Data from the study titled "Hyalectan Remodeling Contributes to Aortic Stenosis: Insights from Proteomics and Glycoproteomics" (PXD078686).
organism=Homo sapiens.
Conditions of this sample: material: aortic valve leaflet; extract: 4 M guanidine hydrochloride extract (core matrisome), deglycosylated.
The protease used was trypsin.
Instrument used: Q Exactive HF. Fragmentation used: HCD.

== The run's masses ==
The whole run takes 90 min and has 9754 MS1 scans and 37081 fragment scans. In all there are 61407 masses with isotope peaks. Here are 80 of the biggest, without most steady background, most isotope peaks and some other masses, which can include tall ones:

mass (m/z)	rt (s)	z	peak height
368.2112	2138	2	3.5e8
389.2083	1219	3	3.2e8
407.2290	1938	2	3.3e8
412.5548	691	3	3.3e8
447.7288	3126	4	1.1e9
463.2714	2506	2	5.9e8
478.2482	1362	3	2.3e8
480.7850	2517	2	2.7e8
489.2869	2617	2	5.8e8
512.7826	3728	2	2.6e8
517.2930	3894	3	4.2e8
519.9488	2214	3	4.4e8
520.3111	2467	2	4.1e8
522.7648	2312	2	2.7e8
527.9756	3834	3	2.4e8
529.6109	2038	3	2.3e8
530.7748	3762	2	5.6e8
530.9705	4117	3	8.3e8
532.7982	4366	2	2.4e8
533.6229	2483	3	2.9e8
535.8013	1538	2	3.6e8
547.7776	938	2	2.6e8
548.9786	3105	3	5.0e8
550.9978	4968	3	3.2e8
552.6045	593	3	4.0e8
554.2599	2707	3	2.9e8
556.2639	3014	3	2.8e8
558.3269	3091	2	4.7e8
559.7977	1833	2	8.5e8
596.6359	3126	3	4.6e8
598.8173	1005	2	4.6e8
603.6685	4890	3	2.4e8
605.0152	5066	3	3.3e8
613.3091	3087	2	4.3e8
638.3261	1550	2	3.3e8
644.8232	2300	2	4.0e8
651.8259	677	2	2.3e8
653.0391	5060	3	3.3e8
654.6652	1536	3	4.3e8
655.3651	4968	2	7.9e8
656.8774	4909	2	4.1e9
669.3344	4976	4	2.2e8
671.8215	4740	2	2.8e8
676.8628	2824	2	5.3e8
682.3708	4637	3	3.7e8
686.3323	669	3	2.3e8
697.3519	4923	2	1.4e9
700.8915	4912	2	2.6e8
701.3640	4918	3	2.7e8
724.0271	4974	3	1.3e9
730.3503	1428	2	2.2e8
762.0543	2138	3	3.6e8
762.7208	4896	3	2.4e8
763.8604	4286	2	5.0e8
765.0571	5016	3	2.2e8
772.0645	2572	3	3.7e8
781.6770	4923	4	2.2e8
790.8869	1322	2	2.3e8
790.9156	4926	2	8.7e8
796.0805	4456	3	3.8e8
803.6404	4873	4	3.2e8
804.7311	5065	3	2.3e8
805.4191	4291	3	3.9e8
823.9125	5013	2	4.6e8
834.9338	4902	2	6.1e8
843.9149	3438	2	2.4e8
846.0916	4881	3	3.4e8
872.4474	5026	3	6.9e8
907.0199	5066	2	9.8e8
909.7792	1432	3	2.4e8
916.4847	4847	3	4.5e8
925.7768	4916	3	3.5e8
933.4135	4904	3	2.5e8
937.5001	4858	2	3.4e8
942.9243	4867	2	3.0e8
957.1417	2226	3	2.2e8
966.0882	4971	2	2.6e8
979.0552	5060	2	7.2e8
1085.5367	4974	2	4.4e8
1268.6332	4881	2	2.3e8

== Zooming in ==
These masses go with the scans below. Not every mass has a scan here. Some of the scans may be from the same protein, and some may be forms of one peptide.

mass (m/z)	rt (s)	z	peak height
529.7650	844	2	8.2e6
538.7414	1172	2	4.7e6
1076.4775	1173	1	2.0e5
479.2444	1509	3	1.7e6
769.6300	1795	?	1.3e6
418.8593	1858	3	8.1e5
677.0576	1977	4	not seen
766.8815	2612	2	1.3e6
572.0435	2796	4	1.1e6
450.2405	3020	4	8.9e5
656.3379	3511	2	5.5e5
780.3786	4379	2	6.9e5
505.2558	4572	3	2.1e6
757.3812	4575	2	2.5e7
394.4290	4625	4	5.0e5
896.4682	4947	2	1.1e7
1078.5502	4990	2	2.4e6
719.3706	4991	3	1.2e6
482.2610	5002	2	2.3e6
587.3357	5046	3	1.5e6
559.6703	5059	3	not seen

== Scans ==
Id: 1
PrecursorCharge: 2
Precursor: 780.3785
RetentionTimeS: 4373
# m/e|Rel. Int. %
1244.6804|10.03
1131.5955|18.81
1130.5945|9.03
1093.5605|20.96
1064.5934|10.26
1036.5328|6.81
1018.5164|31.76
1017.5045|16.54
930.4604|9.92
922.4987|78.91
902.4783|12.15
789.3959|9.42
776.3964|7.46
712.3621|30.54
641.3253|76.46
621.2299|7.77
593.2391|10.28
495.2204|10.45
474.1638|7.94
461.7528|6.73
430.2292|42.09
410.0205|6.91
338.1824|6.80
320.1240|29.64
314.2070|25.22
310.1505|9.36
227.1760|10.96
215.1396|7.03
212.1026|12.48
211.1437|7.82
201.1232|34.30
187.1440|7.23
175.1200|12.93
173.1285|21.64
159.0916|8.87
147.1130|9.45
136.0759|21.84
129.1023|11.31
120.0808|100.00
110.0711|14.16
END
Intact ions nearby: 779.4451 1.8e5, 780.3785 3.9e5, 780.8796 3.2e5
Matched peaks: 147.1130 (y1 +K), 430.2292 (y4 +PAD), 641.3253 (y6 +PN), 712.3621 (y7 +A), 922.4987 (y9 +PL), 461.7528 (y9++), 1036.5328 (y10 +N), 1093.5605 (y11 +G), 320.1240 (b3 +DGF), 129.1023 (y1-H2O), 621.2299 (b6-NH3), 211.1437 (int(PL)), 212.1026 (int(NP)), 495.2204 (int(PNPAD)), 120.0808 (Imm-F)
Interpretation: DGFFGNPLAPNPADK (prob. 0.99)

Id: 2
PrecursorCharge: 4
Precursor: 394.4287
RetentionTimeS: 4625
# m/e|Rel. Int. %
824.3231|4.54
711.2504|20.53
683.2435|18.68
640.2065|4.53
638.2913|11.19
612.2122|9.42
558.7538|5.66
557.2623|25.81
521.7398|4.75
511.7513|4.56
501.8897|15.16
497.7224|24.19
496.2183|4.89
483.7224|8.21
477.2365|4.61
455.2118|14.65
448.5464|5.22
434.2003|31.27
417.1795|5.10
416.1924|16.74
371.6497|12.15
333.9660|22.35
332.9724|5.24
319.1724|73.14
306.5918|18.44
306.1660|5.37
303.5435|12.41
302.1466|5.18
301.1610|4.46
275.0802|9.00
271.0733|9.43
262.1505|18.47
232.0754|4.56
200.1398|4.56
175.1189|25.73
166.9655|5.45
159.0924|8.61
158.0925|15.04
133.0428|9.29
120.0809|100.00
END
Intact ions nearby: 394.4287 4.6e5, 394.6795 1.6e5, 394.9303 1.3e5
Matched peaks: 175.1189 (y1 +R), 262.1505 (y2 +S), 319.1724 (y3 +G), 434.2003 (y4 +D), 638.2913 (y6 +GF), 558.7538 (y10++), 232.0754 (b2 +AC(cam)), 711.2504 (b6), 824.3231 (b7 +I), 158.0925 (y1-NH3), 301.1610 (y3-H2O), 302.1466 (y3-NH3), 416.1924 (y4-H2O), 275.0802 (int(C(cam)N)), 120.0809 (Imm-F), 133.0428 (Imm-C(cam))
Interpretation: AC(cam)NLDVILGFDGSR and a calcium ion in place of two protons (+37.947 Da), position not fixed by the fragments (prob. 0.90)

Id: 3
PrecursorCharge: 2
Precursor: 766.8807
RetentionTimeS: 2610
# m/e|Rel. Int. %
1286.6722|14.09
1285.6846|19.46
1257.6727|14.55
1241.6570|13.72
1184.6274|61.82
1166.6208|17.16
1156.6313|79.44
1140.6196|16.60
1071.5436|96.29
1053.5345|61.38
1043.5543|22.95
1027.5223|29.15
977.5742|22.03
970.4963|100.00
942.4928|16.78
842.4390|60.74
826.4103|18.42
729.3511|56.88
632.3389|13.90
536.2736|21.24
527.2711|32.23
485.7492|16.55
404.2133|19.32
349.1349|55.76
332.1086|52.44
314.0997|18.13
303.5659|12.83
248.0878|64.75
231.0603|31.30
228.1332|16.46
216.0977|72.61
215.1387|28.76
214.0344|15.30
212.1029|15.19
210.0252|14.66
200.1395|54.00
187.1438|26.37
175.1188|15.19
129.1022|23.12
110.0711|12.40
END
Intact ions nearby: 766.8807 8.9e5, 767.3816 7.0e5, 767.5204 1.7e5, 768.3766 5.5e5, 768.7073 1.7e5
Matched peaks: 248.0878 (y2 +ND), 349.1349 (y3 +T), 228.1332 (b2 +NI), 729.3511 (b6), 842.4390 (b7 +L), 970.4963 (b8 +Q), 485.7492 (b8++), 1071.5436 (b9 +T), 536.2736 (b9++), 1184.6274 (b10 +I), 1285.6846 (b11 +T), 231.0603 (y2-NH3), 332.1086 (y3-NH3), 1053.5345 (b9-H2O), 527.2711 (b9-H2O++), 1166.6208 (b10-H2O), 200.1395 (a2), 1043.5543 (a9), 1156.6313 (a10), 1257.6727 (a11), 187.1438 (int(TI-CO)), 215.1387 (int(TI)), 216.0977 (int(TN))
Interpretation: NIDRTELQTITND (prob. 0.99)

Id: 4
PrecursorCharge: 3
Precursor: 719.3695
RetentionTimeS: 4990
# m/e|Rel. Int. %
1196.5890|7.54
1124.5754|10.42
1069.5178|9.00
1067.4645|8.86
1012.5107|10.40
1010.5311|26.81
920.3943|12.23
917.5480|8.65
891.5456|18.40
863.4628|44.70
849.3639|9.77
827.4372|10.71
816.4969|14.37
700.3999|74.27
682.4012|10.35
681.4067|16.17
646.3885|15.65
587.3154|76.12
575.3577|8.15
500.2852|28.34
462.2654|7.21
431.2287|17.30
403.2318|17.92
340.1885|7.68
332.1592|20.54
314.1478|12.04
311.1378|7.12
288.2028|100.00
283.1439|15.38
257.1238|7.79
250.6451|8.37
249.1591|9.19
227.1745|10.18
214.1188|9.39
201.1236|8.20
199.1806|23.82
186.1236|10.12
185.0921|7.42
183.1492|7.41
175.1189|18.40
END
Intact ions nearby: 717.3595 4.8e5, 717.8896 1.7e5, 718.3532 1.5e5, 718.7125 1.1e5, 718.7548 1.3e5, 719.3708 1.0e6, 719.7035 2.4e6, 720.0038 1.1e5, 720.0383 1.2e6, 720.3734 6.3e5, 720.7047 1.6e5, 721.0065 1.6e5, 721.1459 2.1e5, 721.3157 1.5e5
Matched peaks: 175.1189 (y1 +R), 288.2028 (y2 +I), 403.2318 (y3 +D), 500.2852 (y4 +P), 250.6451 (y4++), 587.3154 (y5 +S), 700.3999 (y6 +L), 863.4628 (y7 +Y), 1010.5311 (y8 +F), 1196.5890 (y10 +N(deam)A), 227.1745 (b2 +LL), 199.1806 (a2), 185.0921 (int(PS)), 201.1236 (int(LS)), 283.1439 (int(FY-CO)), 311.1378 (int(FY)), 314.1478 (int(PSF-H2O)), 332.1592 (int(PSF)), 431.2287 (int(PSFV))
Interpretation: LLPSFVSSEN(deam)AFYLSPDIR (prob. 0.95)

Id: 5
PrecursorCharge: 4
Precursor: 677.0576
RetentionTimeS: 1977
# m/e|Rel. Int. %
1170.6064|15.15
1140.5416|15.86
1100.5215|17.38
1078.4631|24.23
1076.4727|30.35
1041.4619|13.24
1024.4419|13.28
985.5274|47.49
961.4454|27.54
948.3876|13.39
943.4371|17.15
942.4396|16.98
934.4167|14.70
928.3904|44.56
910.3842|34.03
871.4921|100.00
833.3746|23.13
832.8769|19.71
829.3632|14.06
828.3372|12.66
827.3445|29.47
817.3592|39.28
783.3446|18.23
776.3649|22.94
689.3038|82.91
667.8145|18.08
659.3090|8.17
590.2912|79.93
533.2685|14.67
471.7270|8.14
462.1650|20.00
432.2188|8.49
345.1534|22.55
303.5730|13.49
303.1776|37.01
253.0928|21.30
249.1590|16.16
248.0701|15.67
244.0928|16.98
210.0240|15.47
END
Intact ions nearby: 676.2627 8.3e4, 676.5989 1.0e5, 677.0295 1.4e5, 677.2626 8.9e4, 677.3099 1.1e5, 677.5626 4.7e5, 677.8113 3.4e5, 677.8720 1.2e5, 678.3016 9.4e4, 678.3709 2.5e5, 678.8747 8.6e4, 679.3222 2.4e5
Matched peaks: 303.1776 (y2 +QR), 432.2188 (y3 +E), 533.2685 (y4 +T), 590.2912 (y5 +G), 776.3649 (y6 +W), 961.4454 (y9 +GGA), 1076.4727 (y10 +D), 783.3446 (y14++), 832.8769 (y15++ +V), 827.3445 (b8), 928.3904 (b9 +T), 1041.4619 (b10 +I), 1140.5416 (b11 +V), 943.4371 (y9-H2O), 910.3842 (b9-H2O), 1024.4419 (b10-NH3), 1078.4631 (b21-NH3++), 244.0928 (int(GDA)), 345.1534 (int(WGT)), 833.3746 (y15++ 13C)
Interpretation: FNAHGDANTIVC(cam)NSKDGGAWGTEQR (prob. 0.90)

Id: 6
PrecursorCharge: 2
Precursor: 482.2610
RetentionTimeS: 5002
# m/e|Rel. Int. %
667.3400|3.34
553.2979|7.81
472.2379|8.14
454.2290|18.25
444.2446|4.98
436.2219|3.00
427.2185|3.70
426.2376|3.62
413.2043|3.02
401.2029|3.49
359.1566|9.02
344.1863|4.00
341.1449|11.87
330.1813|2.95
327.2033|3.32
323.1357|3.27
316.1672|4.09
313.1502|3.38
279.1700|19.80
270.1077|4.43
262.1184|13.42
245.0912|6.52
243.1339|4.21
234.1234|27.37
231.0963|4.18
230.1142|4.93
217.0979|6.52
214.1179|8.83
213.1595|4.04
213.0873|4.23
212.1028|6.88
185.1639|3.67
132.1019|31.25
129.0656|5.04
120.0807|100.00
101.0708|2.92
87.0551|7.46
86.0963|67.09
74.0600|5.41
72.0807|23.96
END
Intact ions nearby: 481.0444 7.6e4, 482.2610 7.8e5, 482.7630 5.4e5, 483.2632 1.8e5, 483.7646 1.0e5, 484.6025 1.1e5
Matched peaks: 132.1019 (y1 +L), 279.1700 (y2 +F), 129.0656 (b2 +AG), 230.1142 (b3 +T), 359.1566 (b4 +E), 472.2379 (b5 +L), 212.1028 (b3-H2O), 341.1449 (b4-H2O), 454.2290 (b5-H2O), 553.2979 (b6-H2O), 667.3400 (b7-H2O), 101.0708 (a2), 444.2446 (a5), 185.1639 (int(LV-CO)), 213.0873 (int(TE-H2O)), 213.1595 (int(LV)), 214.1179 (int(VN)), 231.0963 (int(TE)), 234.1234 (int(NF-CO)), 243.1339 (int(EL)), 262.1184 (int(NF)), 327.2033 (int(LVN)), 401.2029 (int(GTEL)), 72.0807 (Imm-V), 74.0600 (Imm-T), 86.0963 (Imm-L/I), 87.0551 (Imm-N), 120.0807 (Imm-F)
Interpretation: AGTELVNFL (prob. 0.99)

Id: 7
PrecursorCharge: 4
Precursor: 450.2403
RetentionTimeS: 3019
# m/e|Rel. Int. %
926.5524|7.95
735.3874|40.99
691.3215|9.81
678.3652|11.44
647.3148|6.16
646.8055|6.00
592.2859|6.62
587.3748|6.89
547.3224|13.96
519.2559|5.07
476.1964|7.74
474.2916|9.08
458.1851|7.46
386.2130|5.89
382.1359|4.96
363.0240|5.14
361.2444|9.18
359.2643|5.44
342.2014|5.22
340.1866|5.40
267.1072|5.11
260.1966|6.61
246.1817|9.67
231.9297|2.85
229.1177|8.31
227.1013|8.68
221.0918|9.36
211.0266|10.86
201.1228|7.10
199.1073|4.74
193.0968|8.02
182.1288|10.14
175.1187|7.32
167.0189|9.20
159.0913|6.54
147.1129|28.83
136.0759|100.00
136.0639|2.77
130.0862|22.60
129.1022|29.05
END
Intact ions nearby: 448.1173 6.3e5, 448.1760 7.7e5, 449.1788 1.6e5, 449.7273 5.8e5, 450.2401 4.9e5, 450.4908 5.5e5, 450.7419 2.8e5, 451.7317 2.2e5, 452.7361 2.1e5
Matched peaks: 147.1129 (y1 +K), 246.1817 (y2 +V), 359.2643 (y3 +L), 474.2916 (y4 +N(deam)), 587.3748 (y5 +L), 926.5524 (y8 +PEI), 129.1022 (y1-H2O), 130.0862 (y1-NH3)
Interpretation: FDEHQSKPEILN(deam)LVK (prob. 0.90)

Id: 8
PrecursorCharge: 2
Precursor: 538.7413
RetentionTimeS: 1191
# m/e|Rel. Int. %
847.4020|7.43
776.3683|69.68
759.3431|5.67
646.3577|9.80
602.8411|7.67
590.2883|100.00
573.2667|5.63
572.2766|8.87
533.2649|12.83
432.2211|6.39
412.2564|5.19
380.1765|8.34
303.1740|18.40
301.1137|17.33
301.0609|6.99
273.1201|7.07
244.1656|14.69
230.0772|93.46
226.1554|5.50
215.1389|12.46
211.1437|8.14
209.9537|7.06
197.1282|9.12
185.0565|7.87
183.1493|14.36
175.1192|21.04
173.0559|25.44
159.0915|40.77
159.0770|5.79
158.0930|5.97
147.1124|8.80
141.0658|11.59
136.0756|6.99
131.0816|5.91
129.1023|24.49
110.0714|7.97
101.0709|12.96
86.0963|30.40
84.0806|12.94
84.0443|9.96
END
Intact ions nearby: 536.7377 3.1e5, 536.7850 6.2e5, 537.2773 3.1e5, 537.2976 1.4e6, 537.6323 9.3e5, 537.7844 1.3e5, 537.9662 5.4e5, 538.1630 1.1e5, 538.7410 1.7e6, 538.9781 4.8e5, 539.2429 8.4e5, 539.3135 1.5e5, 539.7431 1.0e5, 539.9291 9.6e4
Relative to scan 5, this peptide measures about 1628.73 Da lighter. Recurring here: scan 5's y2, y3, y4, y5 and y6.
Matched peaks: 175.1192 (y1 +R), 303.1740 (y2 +Q), 432.2211 (y3 +E), 533.2649 (y4 +T), 590.2883 (y5 +G), 776.3683 (y6 +W), 847.4020 (y7 +A), 173.0559 (b2 +DG), 230.0772 (b3 +G), 301.1137 (b4 +A), 158.0930 (y1-NH3), 572.2766 (y5-H2O), 573.2667 (y5-NH3), 759.3431 (y6-NH3), 380.1765 (y6-NH3++), 273.1201 (a4), 131.0816 (int(GT-CO)), 141.0658 (int(GT-H2O)), 159.0770 (int(GT)), 84.0443 (Imm-E-H2O), 101.0709 (Imm-Q), 159.0915 (Imm-W)
Interpretation: DGGAWGTEQR (prob. 0.99)

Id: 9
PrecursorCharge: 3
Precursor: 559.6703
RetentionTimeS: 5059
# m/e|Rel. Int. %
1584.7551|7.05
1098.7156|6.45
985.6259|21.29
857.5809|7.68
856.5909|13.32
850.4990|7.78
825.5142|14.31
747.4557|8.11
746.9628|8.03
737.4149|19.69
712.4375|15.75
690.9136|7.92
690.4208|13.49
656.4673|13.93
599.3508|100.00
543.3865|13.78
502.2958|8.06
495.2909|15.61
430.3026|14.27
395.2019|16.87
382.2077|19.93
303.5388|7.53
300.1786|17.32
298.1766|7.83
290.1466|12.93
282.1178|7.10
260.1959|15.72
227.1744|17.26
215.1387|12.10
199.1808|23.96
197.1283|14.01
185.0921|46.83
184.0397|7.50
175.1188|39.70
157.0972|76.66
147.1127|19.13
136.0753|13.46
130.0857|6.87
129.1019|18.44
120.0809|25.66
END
Matched peaks: 147.1127 (y1 +K), 260.1959 (y2 +L), 430.3026 (y4 +GL), 543.3865 (y5 +L), 656.4673 (y6 +I), 856.5909 (y8 +TV), 985.6259 (y9 +E), 1098.7156 (y10 +L), 690.4208 (y13++ +SGH), 746.9628 (y14++ +L), 185.0921 (b2 +(+26)-SA), 298.1766 (b3 +L), 290.1466 (b6++ +SGH), 129.1019 (y1-H2O), 130.0857 (y1-NH3), 157.0972 (a2), 282.1178 (int(SGH)), 395.2019 (int(LSGH))
Interpretation: (+26)-SALSGHLETVILGLLK (prob. 0.80); alternatively another sequence or form (prob. 0.20)

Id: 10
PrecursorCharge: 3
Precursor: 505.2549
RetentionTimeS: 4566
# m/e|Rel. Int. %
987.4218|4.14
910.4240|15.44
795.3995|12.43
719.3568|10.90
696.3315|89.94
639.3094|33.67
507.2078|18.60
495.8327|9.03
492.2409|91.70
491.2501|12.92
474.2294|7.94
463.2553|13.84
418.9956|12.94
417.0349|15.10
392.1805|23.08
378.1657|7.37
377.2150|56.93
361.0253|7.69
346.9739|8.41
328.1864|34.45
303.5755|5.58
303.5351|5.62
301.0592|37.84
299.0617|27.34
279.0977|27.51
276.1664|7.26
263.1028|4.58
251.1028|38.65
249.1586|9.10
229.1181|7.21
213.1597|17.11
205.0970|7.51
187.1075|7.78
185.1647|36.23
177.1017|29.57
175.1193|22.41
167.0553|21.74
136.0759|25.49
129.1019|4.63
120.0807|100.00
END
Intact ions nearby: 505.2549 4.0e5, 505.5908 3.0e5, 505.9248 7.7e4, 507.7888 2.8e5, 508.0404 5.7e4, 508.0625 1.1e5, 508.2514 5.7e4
Matched peaks: 175.1193 (y1 +R), 276.1664 (y2 +T), 377.2150 (y3 +T), 492.2409 (y4 +D), 639.3094 (y5 +F), 696.3315 (y6 +G), 795.3995 (y7 +V), 910.4240 (y8 +D), 213.1597 (b2 +LV), 328.1864 (b3 +D), 491.2501 (b4 +Y), 719.3568 (b6 +LD), 474.2294 (y4-H2O), 185.1647 (a2), 463.2553 (a4), 177.1017 (int(GF-CO)), 205.0970 (int(GF)), 229.1181 (int(LD)), 251.1028 (int(DY-CO)), 263.1028 (int(FD)), 279.0977 (int(DY)), 378.1657 (int(VDY)), 392.1805 (int(DYL)), 507.2078 (int(DYLD)), 120.0807 (Imm-F), 136.0759 (Imm-Y)
Interpretation: LVDYLDVGFDTTR (prob. 0.99)

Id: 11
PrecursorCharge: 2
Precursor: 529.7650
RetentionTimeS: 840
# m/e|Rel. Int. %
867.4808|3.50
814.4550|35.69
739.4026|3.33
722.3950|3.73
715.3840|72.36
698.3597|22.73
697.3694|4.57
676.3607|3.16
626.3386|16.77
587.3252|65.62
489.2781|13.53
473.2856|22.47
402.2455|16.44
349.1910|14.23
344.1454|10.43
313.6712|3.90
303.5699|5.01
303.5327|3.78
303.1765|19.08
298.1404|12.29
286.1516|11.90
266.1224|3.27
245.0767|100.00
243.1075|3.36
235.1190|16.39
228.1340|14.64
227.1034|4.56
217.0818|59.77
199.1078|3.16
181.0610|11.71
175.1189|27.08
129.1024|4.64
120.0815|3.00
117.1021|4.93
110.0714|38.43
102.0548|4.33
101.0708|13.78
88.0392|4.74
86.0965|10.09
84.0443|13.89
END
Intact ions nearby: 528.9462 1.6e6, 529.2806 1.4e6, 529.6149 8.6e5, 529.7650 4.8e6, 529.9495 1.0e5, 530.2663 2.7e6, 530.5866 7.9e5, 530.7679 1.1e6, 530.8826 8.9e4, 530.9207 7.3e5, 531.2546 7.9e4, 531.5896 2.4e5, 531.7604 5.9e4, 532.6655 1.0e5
Matched peaks: 175.1189 (y1 +R), 303.1765 (y2 +Q), 402.2455 (y3 +V), 473.2856 (y4 +A), 587.3252 (y5 +N), 715.3840 (y6 +Q), 814.4550 (y7 +V), 245.0767 (b2 +DE), 344.1454 (b3 +V), 286.1516 (y2-NH3), 698.3597 (y6-NH3), 88.0392 (a1), 217.0818 (a2), 228.1340 (int(VQ)), 243.1075 (int(QN)), 84.0443 (Imm-E-H2O), 101.0708 (Imm-Q), 102.0548 (Imm-E)
Interpretation: DEVQNAVQR (prob. 0.99)

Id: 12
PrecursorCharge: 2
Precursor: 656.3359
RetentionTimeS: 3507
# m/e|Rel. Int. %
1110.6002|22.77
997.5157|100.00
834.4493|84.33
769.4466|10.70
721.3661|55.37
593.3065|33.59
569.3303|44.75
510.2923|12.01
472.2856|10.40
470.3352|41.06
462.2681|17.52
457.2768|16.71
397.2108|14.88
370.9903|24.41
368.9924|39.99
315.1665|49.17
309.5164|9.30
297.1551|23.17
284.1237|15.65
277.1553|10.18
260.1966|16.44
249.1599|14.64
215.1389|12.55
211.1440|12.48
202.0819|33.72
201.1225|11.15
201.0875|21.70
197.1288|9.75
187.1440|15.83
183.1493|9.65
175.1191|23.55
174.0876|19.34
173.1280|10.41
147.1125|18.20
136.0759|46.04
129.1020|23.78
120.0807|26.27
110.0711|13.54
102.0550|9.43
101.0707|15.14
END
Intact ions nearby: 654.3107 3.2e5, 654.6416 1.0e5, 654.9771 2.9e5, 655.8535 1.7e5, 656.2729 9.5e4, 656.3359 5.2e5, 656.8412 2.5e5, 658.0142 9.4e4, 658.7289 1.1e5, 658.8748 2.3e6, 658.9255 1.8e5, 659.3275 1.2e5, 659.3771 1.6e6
Matched peaks: 147.1125 (y1 +K), 260.1966 (y2 +L), 462.2681 (y4 +N(deam)S), 593.3065 (y5 +M), 297.1551 (y5++), 721.3661 (y6 +Q), 834.4493 (y7 +L), 997.5157 (y8 +Y), 1110.6002 (y9 +L), 202.0819 (b2 +NS), 315.1665 (b3 +L), 129.1020 (y1-H2O), 174.0876 (a2), 277.1553 (int(LY)), 101.0707 (Imm-Q), 136.0759 (Imm-Y)
Interpretation: NSLYLQMN(deam)SLK (prob. 0.90); alternatively NSLYLQ(deam)MNSLK (prob. 0.05)
Localization is not certain.

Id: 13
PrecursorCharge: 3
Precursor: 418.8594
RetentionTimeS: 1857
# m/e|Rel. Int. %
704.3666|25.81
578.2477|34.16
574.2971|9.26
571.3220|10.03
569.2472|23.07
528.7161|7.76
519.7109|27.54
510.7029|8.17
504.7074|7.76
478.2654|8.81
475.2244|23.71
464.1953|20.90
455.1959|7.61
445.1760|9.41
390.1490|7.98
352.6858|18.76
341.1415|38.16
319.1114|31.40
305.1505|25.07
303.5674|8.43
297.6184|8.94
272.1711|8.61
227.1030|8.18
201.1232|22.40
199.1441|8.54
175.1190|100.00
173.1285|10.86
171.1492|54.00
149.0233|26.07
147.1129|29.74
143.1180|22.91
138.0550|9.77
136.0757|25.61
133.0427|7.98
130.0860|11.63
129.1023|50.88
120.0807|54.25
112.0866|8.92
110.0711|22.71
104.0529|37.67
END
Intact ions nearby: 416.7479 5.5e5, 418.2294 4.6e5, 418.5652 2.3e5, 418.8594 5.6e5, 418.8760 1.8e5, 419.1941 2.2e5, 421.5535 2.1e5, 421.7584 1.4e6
Matched peaks: 175.1190 (y1 +R), 475.2244 (y4 +GQD), 574.2971 (y5 +V), 464.1953 (y8++ +SLD(ca)), 528.7161 (y9++ +E), 578.2477 (y10++ +V), 199.1441 (b2 +VV), 519.7109 (y9-H2O++), 569.2472 (y10-H2O++), 171.1492 (a2), 112.0866 (Imm-R-NH3)
Interpretation: VVESLDVGQDR plus a calcium ion in place of two protons (+37.947 Da), site not determined (prob. 0.90)

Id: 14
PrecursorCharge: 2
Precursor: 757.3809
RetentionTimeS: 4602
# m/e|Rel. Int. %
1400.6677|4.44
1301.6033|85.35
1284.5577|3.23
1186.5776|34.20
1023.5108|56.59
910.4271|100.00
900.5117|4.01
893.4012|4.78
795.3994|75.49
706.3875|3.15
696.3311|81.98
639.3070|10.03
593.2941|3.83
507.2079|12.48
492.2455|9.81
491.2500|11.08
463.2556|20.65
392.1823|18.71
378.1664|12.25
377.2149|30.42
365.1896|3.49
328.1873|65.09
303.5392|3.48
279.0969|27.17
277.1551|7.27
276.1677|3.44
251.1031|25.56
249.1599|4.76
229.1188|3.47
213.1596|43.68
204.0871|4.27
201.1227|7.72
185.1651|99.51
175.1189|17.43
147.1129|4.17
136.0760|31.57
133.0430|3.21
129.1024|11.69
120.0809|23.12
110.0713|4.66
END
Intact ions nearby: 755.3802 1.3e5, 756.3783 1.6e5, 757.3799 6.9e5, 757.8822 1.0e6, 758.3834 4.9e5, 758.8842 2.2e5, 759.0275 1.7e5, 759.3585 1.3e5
The same neutral mass as scan 10, at another charge. Recurring here: scan 10's y1, y2, y3, y4, y5, y6, y7 and y8.
Matched peaks: 175.1189 (y1 +R), 276.1677 (y2 +T), 377.2149 (y3 +T), 492.2455 (y4 +D), 639.3070 (y5 +F), 696.3311 (y6 +G), 795.3994 (y7 +V), 910.4271 (y8 +D), 1023.5108 (y9 +L), 1186.5776 (y10 +Y), 1301.6033 (y11 +D), 1400.6677 (y12 +V), 213.1596 (b2 +LV), 328.1873 (b3 +D), 491.2500 (b4 +Y), 893.4012 (y8-NH3), 185.1651 (a2), 463.2556 (a4), 201.1227 (int(LD-CO)), 229.1188 (int(LD)), 249.1599 (int(YL-CO)), 251.1031 (int(DY-CO)), 277.1551 (int(YL)), 279.0969 (int(DY)), 378.1664 (int(VDY)), 392.1823 (int(DYL)), 507.2079 (int(DYLD)), 120.0809 (Imm-F), 136.0760 (Imm-Y)
Interpretation: LVDYLDVGFDTTR (prob. 0.99)

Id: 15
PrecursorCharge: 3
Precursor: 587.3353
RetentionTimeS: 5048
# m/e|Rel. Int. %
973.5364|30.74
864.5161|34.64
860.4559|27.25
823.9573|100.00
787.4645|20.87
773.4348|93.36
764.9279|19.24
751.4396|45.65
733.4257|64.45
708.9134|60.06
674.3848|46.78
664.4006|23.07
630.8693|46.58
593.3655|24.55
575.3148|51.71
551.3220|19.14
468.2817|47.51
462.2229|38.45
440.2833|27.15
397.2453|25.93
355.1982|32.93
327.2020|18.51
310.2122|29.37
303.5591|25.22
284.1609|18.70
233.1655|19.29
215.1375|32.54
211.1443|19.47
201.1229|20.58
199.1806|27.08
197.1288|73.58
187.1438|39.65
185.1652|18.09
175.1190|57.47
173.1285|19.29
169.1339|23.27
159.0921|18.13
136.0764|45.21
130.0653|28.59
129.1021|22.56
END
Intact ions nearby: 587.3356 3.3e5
Matched peaks: -
Interpretation: unidentified

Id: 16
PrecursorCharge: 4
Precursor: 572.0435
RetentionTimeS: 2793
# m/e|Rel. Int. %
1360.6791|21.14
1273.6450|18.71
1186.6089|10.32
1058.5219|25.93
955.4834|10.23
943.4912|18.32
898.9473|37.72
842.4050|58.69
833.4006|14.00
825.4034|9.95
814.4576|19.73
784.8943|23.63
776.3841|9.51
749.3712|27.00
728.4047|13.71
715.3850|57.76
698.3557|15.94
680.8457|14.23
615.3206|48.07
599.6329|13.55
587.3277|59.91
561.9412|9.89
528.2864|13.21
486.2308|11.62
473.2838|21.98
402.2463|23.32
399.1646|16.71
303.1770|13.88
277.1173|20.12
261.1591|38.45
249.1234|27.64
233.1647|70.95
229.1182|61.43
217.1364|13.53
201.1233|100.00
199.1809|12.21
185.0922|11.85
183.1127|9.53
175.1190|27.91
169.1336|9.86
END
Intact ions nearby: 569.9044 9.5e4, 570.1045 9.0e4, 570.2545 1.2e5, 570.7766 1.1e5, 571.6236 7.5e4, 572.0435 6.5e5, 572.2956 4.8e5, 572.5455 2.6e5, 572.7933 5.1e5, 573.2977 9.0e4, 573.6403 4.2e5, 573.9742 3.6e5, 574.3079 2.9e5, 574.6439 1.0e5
Compared with scan 11, the neutral mass is about 1226.63 Da heavier. The peaks in common include scan 11's y1, y2, y3, y4, y5, y6 and y7.
Matched peaks: 175.1190 (y1 +R), 303.1770 (y2 +Q), 402.2463 (y3 +V), 473.2838 (y4 +A), 587.3277 (y5 +N), 715.3850 (y6 +Q), 814.4576 (y7 +V), 943.4912 (y8 +E), 1058.5219 (y9 +D), 1186.6089 (y10 +K), 1273.6450 (y11 +S), 1360.6791 (y12 +S), 680.8457 (y12++), 749.3712 (y13++ +H), 784.8943 (y14++ +A), 842.4050 (y15++ +N(deam)), 561.9412 (y15+++), 898.9473 (y16++ +L), 599.6329 (y16+++), 955.4834 (y17++ +L), 229.1182 (b2 +VE), 698.3557 (y6-NH3), 776.3841 (y14-NH3++), 833.4006 (y15-H2O++), 201.1233 (a2), 233.1647 (int(FL-CO)), 249.1234 (int(EF-CO)), 261.1591 (int(FL)), 277.1173 (int(EF))
Interpretation: VEFLLN(deam)AHSSKDEVQNAVQR (prob. 0.98)

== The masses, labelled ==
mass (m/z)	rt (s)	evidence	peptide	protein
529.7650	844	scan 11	DEVQNAVQR	COL6A3
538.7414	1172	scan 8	DGGAWGTEQR	LGALS1
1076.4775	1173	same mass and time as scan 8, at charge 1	DGGAWGTEQR	LGALS1
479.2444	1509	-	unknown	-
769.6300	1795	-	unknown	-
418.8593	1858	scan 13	VVESLDVGQDR plus a calcium ion in place of two protons (+37.947 Da), site not determined	COL6A3
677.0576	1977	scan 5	FNAHGDANTIVC(cam)NSKDGGAWGTEQR	LGALS1
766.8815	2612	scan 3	NIDRTELQTITND	COL6A3
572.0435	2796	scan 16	VEFLLN(deam)AHSSKDEVQNAVQR	COL6A3
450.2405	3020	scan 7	FDEHQSKPEILN(deam)LVK	COL6A3
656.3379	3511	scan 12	NSLYLQMN(deam)SLK (site uncertain)	IGHV3-72
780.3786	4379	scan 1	DGFFGNPLAPNPADK	LAMC1
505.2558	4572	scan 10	LVDYLDVGFDTTR	COL6A3
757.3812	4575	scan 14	LVDYLDVGFDTTR	COL6A3
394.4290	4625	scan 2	AC(cam)NLDVILGFDGSR + a calcium ion in place of two protons (+37.947 Da) (site open)	COL6A3
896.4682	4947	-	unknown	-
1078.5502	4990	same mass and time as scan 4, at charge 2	LLPSFVSSEN(deam)AFYLSPDIR	COL6A3
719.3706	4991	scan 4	LLPSFVSSEN(deam)AFYLSPDIR	COL6A3
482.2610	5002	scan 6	AGTELVNFL	APOA2
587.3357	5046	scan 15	unknown	-
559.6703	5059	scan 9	(+26)-SALSGHLETVILGLLK (uncertain)	ANXA2 (or a close relative), if the peptide is right

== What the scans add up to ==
- Scans 2, 3, 4, 7, 10, 11, 13, 14 and 16: 8 peptides of Collagen alpha-3(VI) chain (COL6A3, P12111). These scans cover residues 890-904, 1054-1064, 1258-1270, 1282-1301, 1577-1589, 1834-1847 and 2815-2833 of its 3177 residues.
- Scans 5 and 8: 2 peptides of Galectin-1 (LGALS1, P09382). These scans cover residues 50-74 of its 135 residues.